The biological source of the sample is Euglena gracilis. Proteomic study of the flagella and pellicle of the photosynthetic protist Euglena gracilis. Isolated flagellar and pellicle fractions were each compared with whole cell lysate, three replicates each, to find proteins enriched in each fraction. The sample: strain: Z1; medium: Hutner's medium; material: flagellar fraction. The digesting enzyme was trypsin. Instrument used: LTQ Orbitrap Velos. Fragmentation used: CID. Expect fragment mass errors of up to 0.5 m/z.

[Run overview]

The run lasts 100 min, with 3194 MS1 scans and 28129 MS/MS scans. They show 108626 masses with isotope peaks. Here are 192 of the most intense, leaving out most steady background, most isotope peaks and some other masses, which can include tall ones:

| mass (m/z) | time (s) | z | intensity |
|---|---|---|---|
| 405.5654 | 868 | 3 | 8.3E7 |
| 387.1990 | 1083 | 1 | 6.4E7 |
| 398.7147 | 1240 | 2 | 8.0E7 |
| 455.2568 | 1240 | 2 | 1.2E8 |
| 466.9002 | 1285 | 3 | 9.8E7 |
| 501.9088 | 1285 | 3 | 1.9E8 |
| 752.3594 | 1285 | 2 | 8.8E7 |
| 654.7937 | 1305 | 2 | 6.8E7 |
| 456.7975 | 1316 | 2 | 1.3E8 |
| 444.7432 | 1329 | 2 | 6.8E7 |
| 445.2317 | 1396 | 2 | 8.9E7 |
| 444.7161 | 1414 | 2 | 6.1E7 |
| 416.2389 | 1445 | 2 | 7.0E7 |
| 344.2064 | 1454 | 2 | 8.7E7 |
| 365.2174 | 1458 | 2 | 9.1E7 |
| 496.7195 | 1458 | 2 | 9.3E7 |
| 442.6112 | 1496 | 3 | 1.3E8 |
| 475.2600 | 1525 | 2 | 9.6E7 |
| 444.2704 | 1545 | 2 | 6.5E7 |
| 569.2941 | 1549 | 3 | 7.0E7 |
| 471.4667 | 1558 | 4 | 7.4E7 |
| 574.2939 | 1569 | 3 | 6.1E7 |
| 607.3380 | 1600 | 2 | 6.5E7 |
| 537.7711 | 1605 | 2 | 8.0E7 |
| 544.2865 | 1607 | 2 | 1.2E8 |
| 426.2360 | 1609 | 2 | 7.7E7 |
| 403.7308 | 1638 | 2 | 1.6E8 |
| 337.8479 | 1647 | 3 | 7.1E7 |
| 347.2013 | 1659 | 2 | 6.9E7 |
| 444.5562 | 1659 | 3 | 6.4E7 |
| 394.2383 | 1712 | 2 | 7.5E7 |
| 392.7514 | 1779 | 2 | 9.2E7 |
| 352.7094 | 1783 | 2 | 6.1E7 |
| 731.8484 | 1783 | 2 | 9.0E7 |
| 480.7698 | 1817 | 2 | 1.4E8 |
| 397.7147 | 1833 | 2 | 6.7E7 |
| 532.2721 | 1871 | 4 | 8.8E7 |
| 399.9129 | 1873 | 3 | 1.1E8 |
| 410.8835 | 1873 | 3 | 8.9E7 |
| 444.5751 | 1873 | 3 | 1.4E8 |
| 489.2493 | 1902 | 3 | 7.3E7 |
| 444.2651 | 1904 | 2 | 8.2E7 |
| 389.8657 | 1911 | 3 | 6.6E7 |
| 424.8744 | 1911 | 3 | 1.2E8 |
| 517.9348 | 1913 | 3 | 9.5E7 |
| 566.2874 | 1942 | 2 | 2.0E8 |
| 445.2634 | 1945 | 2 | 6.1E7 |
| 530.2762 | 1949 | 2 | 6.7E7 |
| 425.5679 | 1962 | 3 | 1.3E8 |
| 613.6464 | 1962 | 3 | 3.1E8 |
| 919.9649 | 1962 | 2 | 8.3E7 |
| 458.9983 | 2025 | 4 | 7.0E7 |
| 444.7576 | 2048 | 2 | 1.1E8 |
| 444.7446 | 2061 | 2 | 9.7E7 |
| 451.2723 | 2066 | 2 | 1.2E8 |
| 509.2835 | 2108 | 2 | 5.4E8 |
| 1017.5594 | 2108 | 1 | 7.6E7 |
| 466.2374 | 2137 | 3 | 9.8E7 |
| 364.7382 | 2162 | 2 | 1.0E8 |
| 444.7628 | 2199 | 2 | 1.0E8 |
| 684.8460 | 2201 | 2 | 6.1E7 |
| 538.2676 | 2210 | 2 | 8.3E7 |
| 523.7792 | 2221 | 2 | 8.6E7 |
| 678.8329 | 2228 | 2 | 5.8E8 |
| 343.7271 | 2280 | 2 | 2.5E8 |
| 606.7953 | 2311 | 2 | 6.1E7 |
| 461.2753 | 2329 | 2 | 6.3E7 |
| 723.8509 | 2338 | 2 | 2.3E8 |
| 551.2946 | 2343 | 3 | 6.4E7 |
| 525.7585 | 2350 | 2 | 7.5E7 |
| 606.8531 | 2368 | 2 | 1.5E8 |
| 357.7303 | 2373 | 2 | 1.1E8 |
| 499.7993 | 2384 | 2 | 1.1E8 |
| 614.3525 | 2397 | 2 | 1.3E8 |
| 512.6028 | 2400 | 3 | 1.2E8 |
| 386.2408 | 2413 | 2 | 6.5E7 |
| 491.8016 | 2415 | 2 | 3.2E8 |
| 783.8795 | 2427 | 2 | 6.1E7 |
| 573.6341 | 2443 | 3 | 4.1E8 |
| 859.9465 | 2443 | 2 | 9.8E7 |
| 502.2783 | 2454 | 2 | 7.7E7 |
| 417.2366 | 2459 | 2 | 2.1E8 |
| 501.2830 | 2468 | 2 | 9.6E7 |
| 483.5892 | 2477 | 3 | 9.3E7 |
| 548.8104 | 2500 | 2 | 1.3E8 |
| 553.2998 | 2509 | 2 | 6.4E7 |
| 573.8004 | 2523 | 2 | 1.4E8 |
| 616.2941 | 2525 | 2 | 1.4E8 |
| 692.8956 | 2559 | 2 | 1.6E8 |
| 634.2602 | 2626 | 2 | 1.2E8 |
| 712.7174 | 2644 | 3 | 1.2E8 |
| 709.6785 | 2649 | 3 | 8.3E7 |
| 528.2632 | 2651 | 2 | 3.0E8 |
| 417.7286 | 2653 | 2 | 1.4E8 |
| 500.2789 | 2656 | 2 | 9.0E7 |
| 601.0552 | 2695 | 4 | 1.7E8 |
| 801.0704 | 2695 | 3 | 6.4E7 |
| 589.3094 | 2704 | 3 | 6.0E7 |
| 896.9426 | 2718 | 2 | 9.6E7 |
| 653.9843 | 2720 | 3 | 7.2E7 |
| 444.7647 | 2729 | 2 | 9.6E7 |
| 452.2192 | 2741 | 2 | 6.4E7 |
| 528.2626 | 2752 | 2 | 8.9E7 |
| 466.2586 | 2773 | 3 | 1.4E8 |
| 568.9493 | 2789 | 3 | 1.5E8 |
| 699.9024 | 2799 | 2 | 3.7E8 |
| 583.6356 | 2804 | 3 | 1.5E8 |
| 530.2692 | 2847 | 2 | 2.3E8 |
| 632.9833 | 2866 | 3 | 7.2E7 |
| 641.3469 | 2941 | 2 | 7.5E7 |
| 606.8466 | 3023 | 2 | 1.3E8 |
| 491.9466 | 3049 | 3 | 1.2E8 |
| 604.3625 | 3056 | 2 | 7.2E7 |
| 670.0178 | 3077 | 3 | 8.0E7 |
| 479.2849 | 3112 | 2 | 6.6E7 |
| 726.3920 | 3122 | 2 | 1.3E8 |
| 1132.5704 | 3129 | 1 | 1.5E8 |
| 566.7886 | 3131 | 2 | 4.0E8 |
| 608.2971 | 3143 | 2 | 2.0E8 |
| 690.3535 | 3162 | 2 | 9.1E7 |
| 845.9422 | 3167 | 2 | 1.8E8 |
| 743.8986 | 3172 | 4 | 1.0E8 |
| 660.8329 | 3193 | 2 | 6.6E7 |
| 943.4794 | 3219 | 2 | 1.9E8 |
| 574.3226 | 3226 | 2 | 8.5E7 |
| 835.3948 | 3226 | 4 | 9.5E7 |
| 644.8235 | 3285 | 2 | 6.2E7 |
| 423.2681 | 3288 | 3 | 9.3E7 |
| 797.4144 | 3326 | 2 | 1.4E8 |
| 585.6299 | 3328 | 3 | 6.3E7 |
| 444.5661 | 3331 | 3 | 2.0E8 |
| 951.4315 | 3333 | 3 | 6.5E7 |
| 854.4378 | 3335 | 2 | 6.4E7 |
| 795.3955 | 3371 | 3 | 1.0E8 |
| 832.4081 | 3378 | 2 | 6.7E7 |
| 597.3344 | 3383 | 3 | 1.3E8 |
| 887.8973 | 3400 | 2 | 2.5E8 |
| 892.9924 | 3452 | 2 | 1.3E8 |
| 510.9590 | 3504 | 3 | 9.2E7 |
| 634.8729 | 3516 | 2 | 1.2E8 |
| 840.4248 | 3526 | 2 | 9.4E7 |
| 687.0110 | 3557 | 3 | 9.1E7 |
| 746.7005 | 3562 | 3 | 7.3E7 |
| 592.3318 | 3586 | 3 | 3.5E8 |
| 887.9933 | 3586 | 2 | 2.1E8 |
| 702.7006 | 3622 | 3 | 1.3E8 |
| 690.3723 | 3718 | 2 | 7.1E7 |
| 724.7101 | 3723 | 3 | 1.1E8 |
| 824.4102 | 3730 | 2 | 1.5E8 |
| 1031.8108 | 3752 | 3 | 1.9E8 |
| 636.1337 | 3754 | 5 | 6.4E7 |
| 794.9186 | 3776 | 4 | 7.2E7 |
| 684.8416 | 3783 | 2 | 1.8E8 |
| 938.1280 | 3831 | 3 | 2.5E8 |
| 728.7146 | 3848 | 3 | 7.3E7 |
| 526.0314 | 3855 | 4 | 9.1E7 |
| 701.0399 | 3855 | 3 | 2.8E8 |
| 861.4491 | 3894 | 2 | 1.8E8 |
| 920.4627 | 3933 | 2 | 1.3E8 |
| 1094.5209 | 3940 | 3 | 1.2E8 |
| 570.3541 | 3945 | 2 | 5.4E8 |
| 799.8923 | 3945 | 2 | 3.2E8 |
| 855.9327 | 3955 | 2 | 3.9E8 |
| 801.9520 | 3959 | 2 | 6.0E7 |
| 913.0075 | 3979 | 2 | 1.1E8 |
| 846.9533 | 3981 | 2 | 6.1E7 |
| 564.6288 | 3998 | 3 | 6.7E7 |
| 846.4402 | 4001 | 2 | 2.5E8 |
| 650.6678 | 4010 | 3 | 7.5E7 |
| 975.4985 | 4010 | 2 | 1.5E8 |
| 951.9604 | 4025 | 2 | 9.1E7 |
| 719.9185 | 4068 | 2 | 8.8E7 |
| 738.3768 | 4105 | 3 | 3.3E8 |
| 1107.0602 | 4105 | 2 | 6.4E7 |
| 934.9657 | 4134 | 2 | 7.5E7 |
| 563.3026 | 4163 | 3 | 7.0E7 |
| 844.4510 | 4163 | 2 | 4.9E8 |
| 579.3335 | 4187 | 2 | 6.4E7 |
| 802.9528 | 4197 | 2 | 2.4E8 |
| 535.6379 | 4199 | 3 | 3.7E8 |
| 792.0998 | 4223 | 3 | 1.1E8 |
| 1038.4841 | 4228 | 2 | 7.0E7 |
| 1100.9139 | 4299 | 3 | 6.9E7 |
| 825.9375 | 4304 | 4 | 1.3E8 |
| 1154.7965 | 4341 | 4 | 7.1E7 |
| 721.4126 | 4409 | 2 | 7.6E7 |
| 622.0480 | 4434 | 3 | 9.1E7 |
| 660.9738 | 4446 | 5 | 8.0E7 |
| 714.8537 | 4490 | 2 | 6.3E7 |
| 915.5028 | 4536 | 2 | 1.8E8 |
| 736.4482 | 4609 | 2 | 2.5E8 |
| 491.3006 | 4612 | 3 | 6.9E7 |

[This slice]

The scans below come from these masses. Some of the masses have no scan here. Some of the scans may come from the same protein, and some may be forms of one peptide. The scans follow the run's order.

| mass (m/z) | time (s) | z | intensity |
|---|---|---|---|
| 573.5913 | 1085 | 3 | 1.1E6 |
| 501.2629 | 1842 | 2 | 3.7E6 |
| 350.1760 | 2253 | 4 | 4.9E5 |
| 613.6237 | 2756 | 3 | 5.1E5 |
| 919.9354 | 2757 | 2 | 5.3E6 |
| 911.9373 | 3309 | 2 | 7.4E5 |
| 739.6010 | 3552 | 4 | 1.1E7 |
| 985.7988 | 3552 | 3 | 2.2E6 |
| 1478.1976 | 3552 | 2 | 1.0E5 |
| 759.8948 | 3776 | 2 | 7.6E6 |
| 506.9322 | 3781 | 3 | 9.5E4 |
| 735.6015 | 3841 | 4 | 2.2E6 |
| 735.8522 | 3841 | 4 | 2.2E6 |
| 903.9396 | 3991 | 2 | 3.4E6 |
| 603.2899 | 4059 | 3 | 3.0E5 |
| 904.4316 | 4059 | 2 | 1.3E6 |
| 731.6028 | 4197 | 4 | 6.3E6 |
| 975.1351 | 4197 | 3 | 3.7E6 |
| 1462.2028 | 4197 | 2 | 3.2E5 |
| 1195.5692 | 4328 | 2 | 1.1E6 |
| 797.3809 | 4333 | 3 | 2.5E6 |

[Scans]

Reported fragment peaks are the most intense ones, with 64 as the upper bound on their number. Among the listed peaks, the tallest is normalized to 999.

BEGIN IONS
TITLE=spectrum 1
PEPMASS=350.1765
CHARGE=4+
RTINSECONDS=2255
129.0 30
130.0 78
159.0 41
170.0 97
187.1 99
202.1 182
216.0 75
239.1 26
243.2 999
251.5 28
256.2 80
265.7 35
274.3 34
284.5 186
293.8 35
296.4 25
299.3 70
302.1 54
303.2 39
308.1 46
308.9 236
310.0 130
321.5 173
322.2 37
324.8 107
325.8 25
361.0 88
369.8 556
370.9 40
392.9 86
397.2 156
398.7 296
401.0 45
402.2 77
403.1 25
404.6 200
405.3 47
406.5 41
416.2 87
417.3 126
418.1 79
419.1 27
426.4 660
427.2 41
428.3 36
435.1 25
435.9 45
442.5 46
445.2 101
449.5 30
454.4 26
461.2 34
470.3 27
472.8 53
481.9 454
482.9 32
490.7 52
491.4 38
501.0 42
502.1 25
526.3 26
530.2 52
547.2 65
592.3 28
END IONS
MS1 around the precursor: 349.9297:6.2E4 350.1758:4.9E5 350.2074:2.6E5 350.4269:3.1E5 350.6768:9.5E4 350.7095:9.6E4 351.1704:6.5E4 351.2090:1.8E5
First choice: WC[+57.0215]AEIFH[+57.0215]HLK
Posterior probability: 0.40
Also possible: WC[+57.0215]AEIFHH[+57.0215]LK 0.35
Source protein: phosphopyruvate hydratase (eno02, Q9LEK7, Euglena gracilis), if the peptide is right
Peak labels, taking the likeliest candidate:
y(2)-NH3	243.2
y(5)^2+	369.8
y(3)	397.2
b(6)^2+ or y(9)^3+	404.6
y(6)^2+	426.4
y(7)-H2O^2+	481.9
b(4)	547.2

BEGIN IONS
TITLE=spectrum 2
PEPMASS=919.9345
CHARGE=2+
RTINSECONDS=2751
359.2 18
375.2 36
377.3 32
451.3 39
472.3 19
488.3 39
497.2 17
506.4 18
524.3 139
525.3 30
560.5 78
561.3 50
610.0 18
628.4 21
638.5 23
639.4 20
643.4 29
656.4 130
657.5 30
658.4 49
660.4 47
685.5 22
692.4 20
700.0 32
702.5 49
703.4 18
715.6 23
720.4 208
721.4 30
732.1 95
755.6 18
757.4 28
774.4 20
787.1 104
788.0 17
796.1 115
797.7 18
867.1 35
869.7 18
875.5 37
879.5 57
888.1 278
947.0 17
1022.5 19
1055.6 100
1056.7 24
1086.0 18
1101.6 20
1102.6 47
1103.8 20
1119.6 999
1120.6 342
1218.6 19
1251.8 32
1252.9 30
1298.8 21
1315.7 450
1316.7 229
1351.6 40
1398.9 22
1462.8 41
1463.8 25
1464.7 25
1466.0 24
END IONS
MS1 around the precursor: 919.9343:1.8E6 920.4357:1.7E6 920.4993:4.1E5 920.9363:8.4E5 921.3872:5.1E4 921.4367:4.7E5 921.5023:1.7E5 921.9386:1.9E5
First choice: TFQM[+15.9949]PVPM[+15.9949]C[+57.0215]NIINGGK
Posterior probability: 0.99
Also possible: n/a
Source protein: phosphopyruvate hydratase (eno02, Q9LEK7, Euglena gracilis)
Peak labels:
b(3)-H2O	359.2
y(4)	375.2
b(3)	377.3
y(5)	488.3
b(4)	524.3
b(4) isotope	525.3
y(10)^2+	560.5
y(12)^2+	658.4
a(6)	692.4
b(6)-H2O	702.5
y(7)	715.6
b(6)	720.4
b(6) isotope	721.4
y(13)^2+	732.1
y(14)^2+	796.1
y(8)	875.5
y(10)-NH3	1102.6
y(10)-NH3 isotope	1103.8
y(10)	1119.6
y(10) isotope	1120.6
y(12)-NH3	1298.8
y(12)	1315.7
y(12) isotope	1316.7
b(11)	1351.6
y(13)	1462.8
y(13) isotope	1463.8
b(12)	1464.7

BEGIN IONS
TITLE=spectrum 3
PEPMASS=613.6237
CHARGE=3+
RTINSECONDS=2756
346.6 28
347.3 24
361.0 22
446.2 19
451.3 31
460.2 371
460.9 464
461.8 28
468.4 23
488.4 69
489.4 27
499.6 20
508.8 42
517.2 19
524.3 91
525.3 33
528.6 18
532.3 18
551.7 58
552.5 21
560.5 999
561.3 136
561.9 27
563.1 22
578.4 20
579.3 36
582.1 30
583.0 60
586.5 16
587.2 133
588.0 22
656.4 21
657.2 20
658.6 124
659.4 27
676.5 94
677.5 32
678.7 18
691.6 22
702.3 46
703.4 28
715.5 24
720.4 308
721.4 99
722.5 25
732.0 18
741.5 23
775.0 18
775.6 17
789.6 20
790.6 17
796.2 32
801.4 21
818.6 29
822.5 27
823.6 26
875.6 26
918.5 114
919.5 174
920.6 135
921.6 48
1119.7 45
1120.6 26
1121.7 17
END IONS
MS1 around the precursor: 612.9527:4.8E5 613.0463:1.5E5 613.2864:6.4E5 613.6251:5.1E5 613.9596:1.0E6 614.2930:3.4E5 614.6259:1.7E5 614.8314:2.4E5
The same neutral mass as scan 2, at another charge and at about the same time. The peaks in common include that scan's b(4), b(6), y(5), y(7), y(8), y(10), y(10)^2+ and y(12)^2+.
First choice: TFQM[+15.9949]PVPM[+15.9949]C[+57.0215]NIINGGK
Posterior probability: 0.90
Also possible: n/a
Source protein: phosphopyruvate hydratase (eno02, Q9LEK7, Euglena gracilis)
Peak labels:
y(5)	488.4
y(5) isotope	489.4
b(4)	524.3
b(4) isotope	525.3
y(10)^2+	560.5
y(12)^2+	658.6
b(11)^2+	676.5
y(7)	715.5
b(6)	720.4
b(6) isotope	721.4
y(8)	875.6
y(10)	1119.7
y(10) isotope	1120.6

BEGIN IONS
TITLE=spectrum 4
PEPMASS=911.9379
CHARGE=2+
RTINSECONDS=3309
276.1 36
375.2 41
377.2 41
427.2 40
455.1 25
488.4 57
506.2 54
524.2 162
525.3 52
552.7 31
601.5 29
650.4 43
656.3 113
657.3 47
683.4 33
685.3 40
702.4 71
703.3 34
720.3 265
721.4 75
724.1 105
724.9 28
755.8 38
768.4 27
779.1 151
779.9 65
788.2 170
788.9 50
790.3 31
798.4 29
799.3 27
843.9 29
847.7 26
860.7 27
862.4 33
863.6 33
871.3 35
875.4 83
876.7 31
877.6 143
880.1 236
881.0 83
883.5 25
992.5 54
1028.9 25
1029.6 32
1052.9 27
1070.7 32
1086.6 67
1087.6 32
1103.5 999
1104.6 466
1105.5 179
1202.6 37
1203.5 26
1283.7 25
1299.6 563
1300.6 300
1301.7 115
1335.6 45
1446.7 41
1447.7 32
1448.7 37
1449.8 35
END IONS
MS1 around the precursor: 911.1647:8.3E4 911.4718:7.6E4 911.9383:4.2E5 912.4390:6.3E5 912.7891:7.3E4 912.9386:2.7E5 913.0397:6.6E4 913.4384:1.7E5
Relative to scan 3, this peptide measures about 15.99 Da lighter. Shared peaks include scan 3's b(4), b(6), y(5) and y(8). Shifted by that mass, divided by the ion's charge: that scan's y(10) to 1103.5, y(12)^2+ to 650.4.
First choice: TFQM[+15.9949]PVPMC[+57.0215]NIINGGK
Posterior probability: 0.99
Also possible: n/a
Source protein: phosphopyruvate hydratase (eno02, Q9LEK7, Euglena gracilis)
Peak labels:
y(4)	375.2
b(3)	377.2
y(5)	488.4
b(4)-H2O	506.2
b(4)	524.2
b(4) isotope	525.3
y(6)	601.5
y(12)^2+	650.4
b(6)-H2O	702.4
b(6)	720.3
b(6) isotope	721.4
y(13)^2+	724.1
y(14)^2+	788.2
y(8)	875.4
y(10)-NH3	1086.6
y(10)-NH3 isotope	1087.6
y(10)	1103.5
y(10) isotope	1104.6
y(11)	1202.6
y(11) isotope	1203.5
y(12)	1299.6
y(12) isotope	1300.6
b(11)	1335.6
y(13)	1446.7
y(13) isotope	1447.7
b(12)	1448.7
b(12) isotope	1449.8

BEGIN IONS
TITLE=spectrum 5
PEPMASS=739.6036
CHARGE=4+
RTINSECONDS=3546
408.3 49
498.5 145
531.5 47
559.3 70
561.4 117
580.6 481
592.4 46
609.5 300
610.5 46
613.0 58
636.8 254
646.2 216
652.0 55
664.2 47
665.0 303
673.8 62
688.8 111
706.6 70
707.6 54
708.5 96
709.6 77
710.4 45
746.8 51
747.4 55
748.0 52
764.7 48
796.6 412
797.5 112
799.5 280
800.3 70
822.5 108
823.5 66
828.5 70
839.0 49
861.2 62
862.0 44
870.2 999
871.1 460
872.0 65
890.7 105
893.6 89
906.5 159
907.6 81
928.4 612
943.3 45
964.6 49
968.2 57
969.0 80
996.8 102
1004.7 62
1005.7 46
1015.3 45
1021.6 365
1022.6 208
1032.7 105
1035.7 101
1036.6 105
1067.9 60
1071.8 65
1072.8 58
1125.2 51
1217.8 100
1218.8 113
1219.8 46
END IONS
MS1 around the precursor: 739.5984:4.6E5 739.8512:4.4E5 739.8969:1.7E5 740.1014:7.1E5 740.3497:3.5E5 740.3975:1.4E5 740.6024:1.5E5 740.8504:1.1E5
First choice: HADNKIDFQEFM[+15.9949]VM[+15.9949]PVGAANFSEGLR
Posterior probability: 0.98
Also possible: n/a
Source protein: phosphopyruvate hydratase (eno02, Q9LEK7, Euglena gracilis)
Peak labels:
y(5)	561.4
b(14)^3+	580.6
y(12)^2+	609.5
b(17)^3+	665.0
b(18)^3+	688.8
y(6)	708.5
b(13)^2+	796.6
b(21)^3+	799.5
y(7)	822.5
y(7) isotope	823.5
b(14)^2+	870.2
y(8)	893.6
y(9)	964.6
b(16)^2+	968.2
b(17)^2+	996.8
y(10)	1021.6
y(10) isotope	1022.6
b(19)^2+	1067.9
y(12)	1217.8

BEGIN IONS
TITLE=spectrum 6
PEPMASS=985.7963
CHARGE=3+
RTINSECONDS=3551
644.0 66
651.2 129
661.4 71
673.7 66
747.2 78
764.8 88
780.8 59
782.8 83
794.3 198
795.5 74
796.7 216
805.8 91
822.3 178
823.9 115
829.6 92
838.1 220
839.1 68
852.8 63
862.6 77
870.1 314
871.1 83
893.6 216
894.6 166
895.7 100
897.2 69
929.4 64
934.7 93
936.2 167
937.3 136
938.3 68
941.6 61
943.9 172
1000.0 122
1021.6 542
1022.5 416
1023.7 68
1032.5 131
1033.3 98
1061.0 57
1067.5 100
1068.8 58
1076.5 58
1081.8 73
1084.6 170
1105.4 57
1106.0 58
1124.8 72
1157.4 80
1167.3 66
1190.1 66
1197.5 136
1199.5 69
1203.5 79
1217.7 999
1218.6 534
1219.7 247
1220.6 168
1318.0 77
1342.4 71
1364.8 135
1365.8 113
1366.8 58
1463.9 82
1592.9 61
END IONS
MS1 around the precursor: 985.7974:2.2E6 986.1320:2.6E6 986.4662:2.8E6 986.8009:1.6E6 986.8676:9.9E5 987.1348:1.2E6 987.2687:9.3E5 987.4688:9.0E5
Same neutral mass as scan 5, at another charge and at about the same time. Recurring here: that scan's b(13)^2+, b(14)^2+, b(19)^2+, y(8), y(10) and y(12).
First choice: HADNKIDFQEFM[+15.9949]VM[+15.9949]PVGAANFSEGLR
Posterior probability: 0.90
Also possible: n/a
Source protein: phosphopyruvate hydratase (eno02, Q9LEK7, Euglena gracilis)
Peak labels:
b(6)-H2O	661.4
b(7)	794.3
b(7) isotope	795.5
b(13)^2+	796.7
y(15)^2+	805.8
y(7) or b(22)-H2O^3+	822.3
b(14)^2+	870.1
y(8)	893.6
b(8)	941.6
y(17)^2+	943.9
y(10)	1021.6
y(10) isotope	1022.5
b(18)^2+	1032.5
b(19)^2+	1067.5
y(19)^2+	1081.8
b(20)^2+	1124.8
y(12)	1217.7
y(12) isotope	1218.6
y(13)	1364.8
y(13) isotope	1365.8
y(14)	1463.9
y(15)-H2O	1592.9

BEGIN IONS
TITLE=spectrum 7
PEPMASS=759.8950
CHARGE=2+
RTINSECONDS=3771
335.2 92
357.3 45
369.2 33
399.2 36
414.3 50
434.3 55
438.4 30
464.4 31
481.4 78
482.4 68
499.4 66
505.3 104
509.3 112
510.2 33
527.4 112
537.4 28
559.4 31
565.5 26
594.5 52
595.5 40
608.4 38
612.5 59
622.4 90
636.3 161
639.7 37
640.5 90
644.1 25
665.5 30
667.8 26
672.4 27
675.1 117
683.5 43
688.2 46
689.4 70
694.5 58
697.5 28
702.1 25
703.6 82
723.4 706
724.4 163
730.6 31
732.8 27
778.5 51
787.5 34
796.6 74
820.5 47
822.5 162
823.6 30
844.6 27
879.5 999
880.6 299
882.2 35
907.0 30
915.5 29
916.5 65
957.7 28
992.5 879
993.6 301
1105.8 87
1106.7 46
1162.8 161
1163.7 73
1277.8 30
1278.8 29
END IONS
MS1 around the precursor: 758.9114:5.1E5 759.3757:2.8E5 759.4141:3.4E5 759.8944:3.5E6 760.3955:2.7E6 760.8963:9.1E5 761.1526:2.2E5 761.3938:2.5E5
First choice: IGAN[+0.9840]GILGVSMAVC[+57.0215]R
Posterior probability: 0.98
Also possible: n/a
Source protein: phosphopyruvate hydratase (eno02, Q9LEK7, Euglena gracilis)
Peak labels:
y(2)	335.2
b(4)	357.3
b(5)	414.3
y(3)	434.3
a(6)	499.4
y(4)	505.3
b(6)-H2O	509.3
b(6)-H2O isotope	510.2
b(6)	527.4
b(7)-H2O	622.4
y(5)	636.3
b(7)	640.5
y(13)^2+	675.1
b(8)	697.5
y(14)^2+	703.6
y(6)	723.4
y(6) isotope	724.4
b(9)-H2O	778.5
b(9)	796.6
y(7)	822.5
y(7) isotope	823.6
y(8)	879.5
y(8) isotope	880.6
y(9)	992.5
y(9) isotope	993.6
y(10)	1105.8
y(10) isotope	1106.7
y(11)	1162.8
y(11) isotope	1163.7
y(12)	1277.8
y(12) isotope	1278.8

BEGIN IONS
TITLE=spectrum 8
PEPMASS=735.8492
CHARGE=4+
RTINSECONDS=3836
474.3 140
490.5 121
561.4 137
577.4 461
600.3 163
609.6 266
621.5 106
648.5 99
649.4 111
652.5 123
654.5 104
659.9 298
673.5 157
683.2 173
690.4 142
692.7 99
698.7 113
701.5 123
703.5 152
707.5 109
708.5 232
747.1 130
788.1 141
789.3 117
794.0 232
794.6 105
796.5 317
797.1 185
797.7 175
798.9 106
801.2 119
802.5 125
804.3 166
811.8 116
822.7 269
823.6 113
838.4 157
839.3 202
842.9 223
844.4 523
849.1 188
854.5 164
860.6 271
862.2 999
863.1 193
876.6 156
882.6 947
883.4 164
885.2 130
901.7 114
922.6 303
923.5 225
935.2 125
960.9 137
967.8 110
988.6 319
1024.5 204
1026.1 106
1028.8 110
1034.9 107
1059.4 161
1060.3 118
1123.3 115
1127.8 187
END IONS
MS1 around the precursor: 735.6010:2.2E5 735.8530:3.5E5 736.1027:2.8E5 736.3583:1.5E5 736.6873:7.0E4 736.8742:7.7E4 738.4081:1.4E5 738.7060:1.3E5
First choice: HADNKIDFQ[+0.9840]EFM[+15.9949]VMPVGAANFSEGLR
Posterior probability: 0.45
Also possible: HADN[+0.9840]KIDFQEFM[+15.9949]VMPVGAANFSEGLR 0.25; HADNKIDFQ[+0.9840]EFMVM[+15.9949]PVGAANFSEGLR 0.10; HADNKIDFQEFM[+15.9949]VMPVGAANFSEGLR selected as M+1 0.05
Source protein: phosphopyruvate hydratase (eno02, Q9LEK7, Euglena gracilis)
Peak labels, taking the likeliest candidate:
y(4)	474.3
y(5)	561.4
y(6)	708.5
b(7)	794.6
b(13)^2+	797.1
b(18)^2+	1024.5

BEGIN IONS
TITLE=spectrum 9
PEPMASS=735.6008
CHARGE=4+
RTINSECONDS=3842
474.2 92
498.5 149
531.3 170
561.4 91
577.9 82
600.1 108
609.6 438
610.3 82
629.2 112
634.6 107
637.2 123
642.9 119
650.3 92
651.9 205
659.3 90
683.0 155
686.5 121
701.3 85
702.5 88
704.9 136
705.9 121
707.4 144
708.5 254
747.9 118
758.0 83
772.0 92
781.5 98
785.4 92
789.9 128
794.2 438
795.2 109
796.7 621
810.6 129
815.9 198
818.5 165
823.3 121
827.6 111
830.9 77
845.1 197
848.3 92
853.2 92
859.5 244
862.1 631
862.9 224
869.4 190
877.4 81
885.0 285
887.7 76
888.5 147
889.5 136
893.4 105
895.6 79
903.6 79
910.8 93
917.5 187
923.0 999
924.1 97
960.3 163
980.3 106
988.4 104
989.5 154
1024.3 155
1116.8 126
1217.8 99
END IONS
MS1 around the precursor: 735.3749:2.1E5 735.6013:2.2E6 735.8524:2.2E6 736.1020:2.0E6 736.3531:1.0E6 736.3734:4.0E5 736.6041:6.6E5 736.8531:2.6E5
Against scan 6, the neutral mass is about 15.99 Da lighter. Recurring here: that scan's b(13)^2+ and y(8). Shifted by that mass, divided by the ion's charge: that scan's b(14)^2+ to 862.1, b(20)^2+ to 1116.8.
First choice: HADNKIDFQEFM[+15.9949]VMPVGAANFSEGLR
Posterior probability: 0.70
Also possible: HADNKIDFQEFMVM[+15.9949]PVGAANFSEGLR 0.25
Source protein: phosphopyruvate hydratase (eno02, Q9LEK7, Euglena gracilis)
Peak labels, taking the likeliest candidate:
y(4)	474.2
y(5)	561.4
y(12)^2+	609.6
y(6)	708.5
b(7) or b(21)^3+	794.2
b(13)^2+	796.7
b(14)^2+	862.1
y(8)	893.4
b(17)^2+	988.4
b(20)^2+	1116.8

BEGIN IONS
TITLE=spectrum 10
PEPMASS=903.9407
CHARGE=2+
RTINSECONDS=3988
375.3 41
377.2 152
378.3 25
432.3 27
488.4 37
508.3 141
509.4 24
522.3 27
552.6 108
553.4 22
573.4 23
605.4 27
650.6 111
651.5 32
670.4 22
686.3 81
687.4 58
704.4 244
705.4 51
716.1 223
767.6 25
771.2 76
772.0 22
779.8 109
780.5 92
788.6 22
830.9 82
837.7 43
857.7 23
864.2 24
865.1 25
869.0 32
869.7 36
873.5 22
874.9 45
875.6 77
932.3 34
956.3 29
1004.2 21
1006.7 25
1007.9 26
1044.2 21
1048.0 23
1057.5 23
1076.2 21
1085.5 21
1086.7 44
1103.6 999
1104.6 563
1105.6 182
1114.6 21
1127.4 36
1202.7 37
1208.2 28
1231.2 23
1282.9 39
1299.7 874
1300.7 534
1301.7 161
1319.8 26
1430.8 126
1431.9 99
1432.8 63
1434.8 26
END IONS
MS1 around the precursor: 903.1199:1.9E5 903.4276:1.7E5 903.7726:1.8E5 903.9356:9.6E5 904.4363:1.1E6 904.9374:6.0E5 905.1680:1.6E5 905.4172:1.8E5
Compared with scan 4, the neutral mass is about 15.99 Da lighter. Recurring here: that scan's b(3), y(4), y(5), y(8), y(10), y(11), y(12) and y(12)^2+. Shifted by that mass, divided by the ion's charge: scan 4's b(4) to 508.3, b(6) to 704.4, b(11) to 1319.8, y(13) to 1430.8, y(13)^2+ to 716.1.
First choice: TFQMPVPMC[+57.0215]NIINGGK
Posterior probability: 0.99
Also possible: n/a
Source protein: phosphopyruvate hydratase (eno02, Q9LEK7, Euglena gracilis)
Peak labels:
y(4)	375.3
b(3)	377.2
b(3) isotope	378.3
y(5)	488.4
b(4)	508.3
b(4) isotope	509.4
y(10)^2+	552.6
b(5)	605.4
y(12)^2+	650.6
b(6)-H2O	686.3
b(6)	704.4
b(6) isotope	705.4
y(13)^2+	716.1
y(14)^2+	779.8
y(8)	875.6
y(10)	1103.6
y(10) isotope	1104.6
y(11)	1202.7
y(12)	1299.7
y(12) isotope	1300.7
b(11)	1319.8
y(13)	1430.8
y(13) isotope	1431.9

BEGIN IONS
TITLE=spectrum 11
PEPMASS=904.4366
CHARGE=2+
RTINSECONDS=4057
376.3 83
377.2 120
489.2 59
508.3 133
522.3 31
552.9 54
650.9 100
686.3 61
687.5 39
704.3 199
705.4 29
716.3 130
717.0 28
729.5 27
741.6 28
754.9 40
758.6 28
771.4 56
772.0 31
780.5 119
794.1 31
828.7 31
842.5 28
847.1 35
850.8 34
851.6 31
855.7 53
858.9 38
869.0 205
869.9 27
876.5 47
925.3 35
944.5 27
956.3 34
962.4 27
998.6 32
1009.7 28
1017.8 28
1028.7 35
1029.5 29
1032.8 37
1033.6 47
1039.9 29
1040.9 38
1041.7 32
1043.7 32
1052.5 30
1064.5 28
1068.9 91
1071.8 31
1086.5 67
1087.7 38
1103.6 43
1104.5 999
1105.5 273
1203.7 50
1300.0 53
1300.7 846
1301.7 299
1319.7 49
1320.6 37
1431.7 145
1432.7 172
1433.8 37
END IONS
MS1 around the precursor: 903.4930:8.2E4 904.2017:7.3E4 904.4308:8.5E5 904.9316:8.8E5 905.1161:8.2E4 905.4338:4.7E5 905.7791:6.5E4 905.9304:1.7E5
Relative to scan 10, the neutral mass is about 0.99 Da heavier. Recurring here: that scan's b(3), b(4), b(6), b(11), y(10)^2+ and y(12)^2+.
First choice: TFQMPVPMC[+57.0215]NIIN[+0.9840]GGK
Posterior probability: 0.95
Also possible: n/a
Source protein: phosphopyruvate hydratase (eno02, Q9LEK7, Euglena gracilis)
Peak labels:
y(4)	376.3
b(3)	377.2
y(5)	489.2
b(4)	508.3
y(10)^2+	552.9
y(12)^2+	650.9
b(6)-H2O	686.3
b(6)	704.3
b(6) isotope	705.4
y(7) or y(13)^2+	716.3
y(14)^2+	780.5
y(8)	876.5
a(9)	1064.5
y(10)-H2O	1086.5
y(10)-H2O isotope	1087.7
y(10)	1104.5
y(10) isotope	1105.5
y(11)	1203.7
y(12)	1300.7
b(11)	1319.7
b(11) isotope	1320.6
y(13)	1431.7
b(12)	1432.7
b(12) isotope	1433.8

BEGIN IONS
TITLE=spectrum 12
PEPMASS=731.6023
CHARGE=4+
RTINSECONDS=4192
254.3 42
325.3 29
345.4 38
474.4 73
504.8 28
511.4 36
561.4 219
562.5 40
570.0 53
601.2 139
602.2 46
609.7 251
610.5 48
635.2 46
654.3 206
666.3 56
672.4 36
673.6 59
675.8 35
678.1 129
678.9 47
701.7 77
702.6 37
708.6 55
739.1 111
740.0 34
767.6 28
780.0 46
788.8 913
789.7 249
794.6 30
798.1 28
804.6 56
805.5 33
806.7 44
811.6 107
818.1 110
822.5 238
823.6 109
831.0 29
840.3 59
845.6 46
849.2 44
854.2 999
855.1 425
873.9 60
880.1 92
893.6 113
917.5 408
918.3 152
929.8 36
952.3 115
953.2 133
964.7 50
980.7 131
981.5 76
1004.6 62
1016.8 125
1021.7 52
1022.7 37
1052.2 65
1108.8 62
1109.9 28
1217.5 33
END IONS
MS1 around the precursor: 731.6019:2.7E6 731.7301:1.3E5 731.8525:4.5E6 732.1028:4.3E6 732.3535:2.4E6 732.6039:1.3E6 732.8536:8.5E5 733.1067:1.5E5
Against scan 6, the neutral mass is about 31.99 Da lighter. The peaks in common include that scan's b(7), y(8) and y(10). Moved by the same mass, divided by the ion's charge: that scan's b(14)^2+ to 854.2, b(20)^2+ to 1108.8.
First choice: HADNKIDFQEFMVMPVGAANFSEGLR
Posterior probability: 0.99
Also possible: n/a
Source protein: phosphopyruvate hydratase (eno02, Q9LEK7, Euglena gracilis)
Peak labels:
y(3)	345.4
y(4)	474.4
y(5)	561.4
y(5) isotope	562.5
y(12)^2+	609.7
b(17)^3+	654.3
b(18)^3+	678.1
y(6)	708.6
b(12)^2+	739.1
b(13)^2+ or b(21)^3+	788.8
b(7)	794.6
y(7)-H2O	804.6
y(7)	822.5
y(7) isotope	823.6
b(14)^2+	854.2
y(8)	893.6
b(25)^3+	917.5
b(16)^2+	952.3
y(9)	964.7
b(17)^2+	980.7
y(10)-NH3	1004.6
y(10)	1021.7
y(10) isotope	1022.7
b(20)^2+	1108.8

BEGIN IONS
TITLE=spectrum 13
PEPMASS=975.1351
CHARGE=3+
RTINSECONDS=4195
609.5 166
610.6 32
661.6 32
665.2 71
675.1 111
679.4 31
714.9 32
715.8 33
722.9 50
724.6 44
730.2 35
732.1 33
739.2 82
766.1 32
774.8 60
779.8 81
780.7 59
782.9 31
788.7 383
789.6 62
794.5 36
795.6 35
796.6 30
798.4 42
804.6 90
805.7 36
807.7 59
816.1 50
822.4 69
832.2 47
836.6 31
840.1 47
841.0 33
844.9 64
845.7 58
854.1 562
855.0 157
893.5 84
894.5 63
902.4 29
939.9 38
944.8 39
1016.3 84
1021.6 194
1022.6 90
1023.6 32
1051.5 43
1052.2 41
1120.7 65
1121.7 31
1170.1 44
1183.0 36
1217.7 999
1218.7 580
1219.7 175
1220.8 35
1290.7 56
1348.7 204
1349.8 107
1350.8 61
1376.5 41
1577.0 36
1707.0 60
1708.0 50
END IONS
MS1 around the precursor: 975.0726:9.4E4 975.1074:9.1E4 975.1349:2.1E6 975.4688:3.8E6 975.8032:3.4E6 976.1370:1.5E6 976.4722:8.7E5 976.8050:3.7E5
The same neutral mass as scan 12, at another charge and at about the same time. Recurring here: scan 12's b(7), b(12)^2+, b(14)^2+, y(7), y(8), y(10) and y(12)^2+.
First choice: HADNKIDFQEFMVMPVGAANFSEGLR
Posterior probability: 0.90
Also possible: n/a
Source protein: phosphopyruvate hydratase (eno02, Q9LEK7, Euglena gracilis)
Peak labels:
y(12)^2+	609.5
y(13)^2+	675.1
b(6)	679.4
y(14)^2+	724.6
b(12)^2+	739.2
b(13)-H2O^2+ or b(13)-NH3^2+	779.8
b(13)^2+	788.7
b(7)	794.5
y(7)	822.4
b(14)^2+	854.1
y(8)	893.5
b(15)^2+	902.4
b(18)^2+	1016.3
y(10)	1021.6
y(10) isotope	1022.6
y(11)	1120.7
y(11) isotope	1121.7
y(12)	1217.7
y(12) isotope	1218.7
y(13)	1348.7
y(13) isotope	1349.8

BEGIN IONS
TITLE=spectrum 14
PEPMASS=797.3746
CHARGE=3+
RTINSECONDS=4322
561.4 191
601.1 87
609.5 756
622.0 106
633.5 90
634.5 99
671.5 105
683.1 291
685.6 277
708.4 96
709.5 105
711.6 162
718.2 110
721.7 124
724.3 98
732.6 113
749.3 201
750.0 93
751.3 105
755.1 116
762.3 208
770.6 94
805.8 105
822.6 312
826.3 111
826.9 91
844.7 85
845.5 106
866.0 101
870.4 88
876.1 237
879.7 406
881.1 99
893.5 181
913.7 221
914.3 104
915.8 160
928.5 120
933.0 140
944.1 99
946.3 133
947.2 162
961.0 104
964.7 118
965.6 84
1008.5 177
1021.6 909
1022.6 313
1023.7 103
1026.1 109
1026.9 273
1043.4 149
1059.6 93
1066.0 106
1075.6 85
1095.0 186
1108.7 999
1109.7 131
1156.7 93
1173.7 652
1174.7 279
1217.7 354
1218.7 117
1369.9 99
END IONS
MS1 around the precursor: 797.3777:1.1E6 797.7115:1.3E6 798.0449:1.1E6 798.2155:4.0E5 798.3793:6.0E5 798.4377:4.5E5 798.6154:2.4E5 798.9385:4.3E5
Compared with scan 6, this peptide measures about 565.27 Da lighter. The peaks in common include scan 6's y(8), y(10), y(12) and y(17)^2+.
First choice: IDFQEFM[+15.9949]VM[+15.9949]PVGAANFSEGLR
Posterior probability: 0.99
Also possible: n/a
Source protein: phosphopyruvate hydratase (eno02, Q9LEK7, Euglena gracilis)
Peak labels:
y(5)	561.4
y(12)^2+	609.5
b(5)	633.5
y(13)^2+	683.1
b(11)^2+	685.6
y(6)	708.4
y(14)^2+	732.6
y(7)	822.6
y(16)^2+	879.7
y(8)	893.5
b(16)^2+	915.8
y(17)^2+	944.1
y(9)	964.7
y(9) isotope	965.6
y(10)	1021.6
y(10) isotope	1022.6
b(20)^2+	1108.7
b(9)	1173.7
b(9) isotope	1174.7
y(12)	1217.7
y(12) isotope	1218.7

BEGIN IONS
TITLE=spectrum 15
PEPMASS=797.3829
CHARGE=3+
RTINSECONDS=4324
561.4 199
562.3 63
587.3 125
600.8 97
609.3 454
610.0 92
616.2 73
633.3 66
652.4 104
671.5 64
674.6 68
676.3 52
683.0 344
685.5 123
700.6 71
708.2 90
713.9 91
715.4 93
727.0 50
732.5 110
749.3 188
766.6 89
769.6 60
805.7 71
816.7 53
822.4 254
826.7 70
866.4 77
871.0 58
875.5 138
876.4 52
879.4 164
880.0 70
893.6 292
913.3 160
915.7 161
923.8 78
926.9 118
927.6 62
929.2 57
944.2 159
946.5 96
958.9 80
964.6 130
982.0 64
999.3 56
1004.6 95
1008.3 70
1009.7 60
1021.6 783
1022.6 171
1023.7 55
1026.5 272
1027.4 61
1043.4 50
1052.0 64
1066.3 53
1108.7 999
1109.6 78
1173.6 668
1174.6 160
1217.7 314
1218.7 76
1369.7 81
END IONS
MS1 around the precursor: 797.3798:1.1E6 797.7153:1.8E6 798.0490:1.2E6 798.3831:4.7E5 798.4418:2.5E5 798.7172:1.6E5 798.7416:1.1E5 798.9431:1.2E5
Same precursor as scan 14 and at about the same time. Recurring here: scan 14's y(9), y(10), y(12), y(12)^2+, y(13)^2+, y(14)^2+, y(16)^2+ and y(17)^2+.
First choice: IDFQEFM[+15.9949]VM[+15.9949]PVGAANFSEGLR
Posterior probability: 0.99
Also possible: n/a
Source protein: phosphopyruvate hydratase (eno02, Q9LEK7, Euglena gracilis)
Peak labels:
y(5)	561.4
y(5) isotope	562.3
b(9)^2+	587.3
y(12)^2+	609.3
b(5)	633.3
b(11)-H2O^2+	676.3
y(13)^2+	683.0
b(11)^2+	685.5
b(12)^2+	713.9
y(14)^2+	732.5
b(13)^2+	749.3
y(7)	822.4
y(8)-H2O	875.5
y(8)-H2O isotope	876.4
y(16)^2+	879.4
y(8)	893.6
b(16)^2+	915.7
b(7)	927.6
y(17)^2+	944.2
y(9)-H2O	946.5
b(17)^2+	958.9
y(9)	964.6
y(10)	1021.6
y(10) isotope	1022.6
b(8)	1026.5
b(8) isotope	1027.4
b(19)^2+	1052.0
b(20)^2+	1108.7
b(9)	1173.6
b(9) isotope	1174.6
y(12)	1217.7
y(12) isotope	1218.7
b(11)	1369.7

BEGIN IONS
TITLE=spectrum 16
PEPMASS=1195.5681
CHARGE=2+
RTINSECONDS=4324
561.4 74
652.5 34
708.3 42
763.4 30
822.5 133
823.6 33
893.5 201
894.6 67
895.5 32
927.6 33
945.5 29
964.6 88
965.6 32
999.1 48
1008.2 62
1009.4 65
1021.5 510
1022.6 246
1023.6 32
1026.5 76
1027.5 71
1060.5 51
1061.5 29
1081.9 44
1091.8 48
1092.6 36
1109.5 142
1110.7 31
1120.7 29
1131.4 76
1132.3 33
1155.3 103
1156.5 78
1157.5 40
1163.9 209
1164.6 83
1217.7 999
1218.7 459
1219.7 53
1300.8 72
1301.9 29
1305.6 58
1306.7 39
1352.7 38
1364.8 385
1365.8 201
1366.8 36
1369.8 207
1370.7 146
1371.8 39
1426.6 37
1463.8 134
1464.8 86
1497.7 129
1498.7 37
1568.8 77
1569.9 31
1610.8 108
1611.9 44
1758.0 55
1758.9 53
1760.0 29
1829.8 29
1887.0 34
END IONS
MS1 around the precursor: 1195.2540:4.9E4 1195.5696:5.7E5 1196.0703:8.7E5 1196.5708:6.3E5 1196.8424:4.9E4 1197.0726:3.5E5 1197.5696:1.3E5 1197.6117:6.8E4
The same neutral mass as scan 15, at another charge and at about the same time. Shared peaks include scan 15's b(8), b(11), y(5), y(7), y(8), y(9), y(10) and y(12).
First choice: IDFQEFM[+15.9949]VM[+15.9949]PVGAANFSEGLR
Posterior probability: 0.99
Also possible: n/a
Source protein: phosphopyruvate hydratase (eno02, Q9LEK7, Euglena gracilis)
Peak labels:
y(5)	561.4
y(6)	708.3
b(6)-NH3	763.4
y(7)	822.5
y(7) isotope	823.6
y(8)	893.5
y(8) isotope	894.6
b(7)	927.6
y(9)	964.6
y(9) isotope	965.6
y(18)^2+	1008.2
b(8)-NH3	1009.4
y(10)	1021.5
y(10) isotope	1022.6
b(8)	1026.5
y(11)	1120.7
y(12)	1217.7
y(12) isotope	1218.7
b(11)-NH3	1352.7
y(13)	1364.8
y(13) isotope	1365.8
b(11)	1369.8
b(11) isotope	1370.7
b(12)	1426.6
y(14)	1463.8
y(14) isotope	1464.8
b(13)	1497.7
b(13) isotope	1498.7
b(14)	1568.8
b(14) isotope	1569.9
y(15)	1610.8
y(15) isotope	1611.9
y(16)	1758.0
y(16) isotope	1758.9
b(16)	1829.8
y(17)	1887.0

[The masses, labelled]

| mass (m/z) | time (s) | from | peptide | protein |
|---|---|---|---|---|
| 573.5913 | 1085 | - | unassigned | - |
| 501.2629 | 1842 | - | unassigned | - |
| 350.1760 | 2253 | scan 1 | WC[+57.0215]AEIFH[+57.0215]HLK (only a guess) | eno02, if the peptide is right |
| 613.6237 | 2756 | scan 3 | TFQM[+15.9949]PVPM[+15.9949]C[+57.0215]NIINGGK | eno02 |
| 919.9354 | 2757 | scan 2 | TFQM[+15.9949]PVPM[+15.9949]C[+57.0215]NIINGGK | eno02 |
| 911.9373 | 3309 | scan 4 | TFQM[+15.9949]PVPMC[+57.0215]NIINGGK | eno02 |
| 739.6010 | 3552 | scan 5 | HADNKIDFQEFM[+15.9949]VM[+15.9949]PVGAANFSEGLR | eno02 |
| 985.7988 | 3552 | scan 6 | HADNKIDFQEFM[+15.9949]VM[+15.9949]PVGAANFSEGLR | eno02 |
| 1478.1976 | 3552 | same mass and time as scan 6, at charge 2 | HADNKIDFQEFM[+15.9949]VM[+15.9949]PVGAANFSEGLR | eno02 |
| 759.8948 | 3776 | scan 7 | IGAN[+0.9840]GILGVSMAVC[+57.0215]R | eno02 |
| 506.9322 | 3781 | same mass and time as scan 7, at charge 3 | IGAN[+0.9840]GILGVSMAVC[+57.0215]R | eno02 |
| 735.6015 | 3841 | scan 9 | HADNKIDFQEFM[+15.9949]VMPVGAANFSEGLR (site uncertain) | eno02 |
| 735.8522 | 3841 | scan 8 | HADNKIDFQ[+0.9840]EFM[+15.9949]VMPVGAANFSEGLR (modification uncertain) | eno02 |
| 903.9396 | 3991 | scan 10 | TFQMPVPMC[+57.0215]NIINGGK | eno02 |
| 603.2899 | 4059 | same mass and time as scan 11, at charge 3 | TFQMPVPMC[+57.0215]NIIN[+0.9840]GGK | eno02 |
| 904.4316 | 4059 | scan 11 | TFQMPVPMC[+57.0215]NIIN[+0.9840]GGK | eno02 |
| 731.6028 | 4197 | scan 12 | HADNKIDFQEFMVMPVGAANFSEGLR | eno02 |
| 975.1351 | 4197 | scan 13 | HADNKIDFQEFMVMPVGAANFSEGLR | eno02 |
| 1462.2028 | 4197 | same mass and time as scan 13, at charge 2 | HADNKIDFQEFMVMPVGAANFSEGLR | eno02 |
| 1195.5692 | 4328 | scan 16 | IDFQEFM[+15.9949]VM[+15.9949]PVGAANFSEGLR | eno02 |
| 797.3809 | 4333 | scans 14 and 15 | IDFQEFM[+15.9949]VM[+15.9949]PVGAANFSEGLR | eno02 |

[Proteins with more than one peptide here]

- Scans 2, 3, 4, 5, 6, 7, 8, 9, 10, 11, 12, 13, 14, 15 and 16: 4 peptides of phosphopyruvate hydratase (eno02, Q9LEK7, Euglena gracilis). These scans cover residues 106-120 and 142-183 of its 431 residues. Scan 1 may belong here too.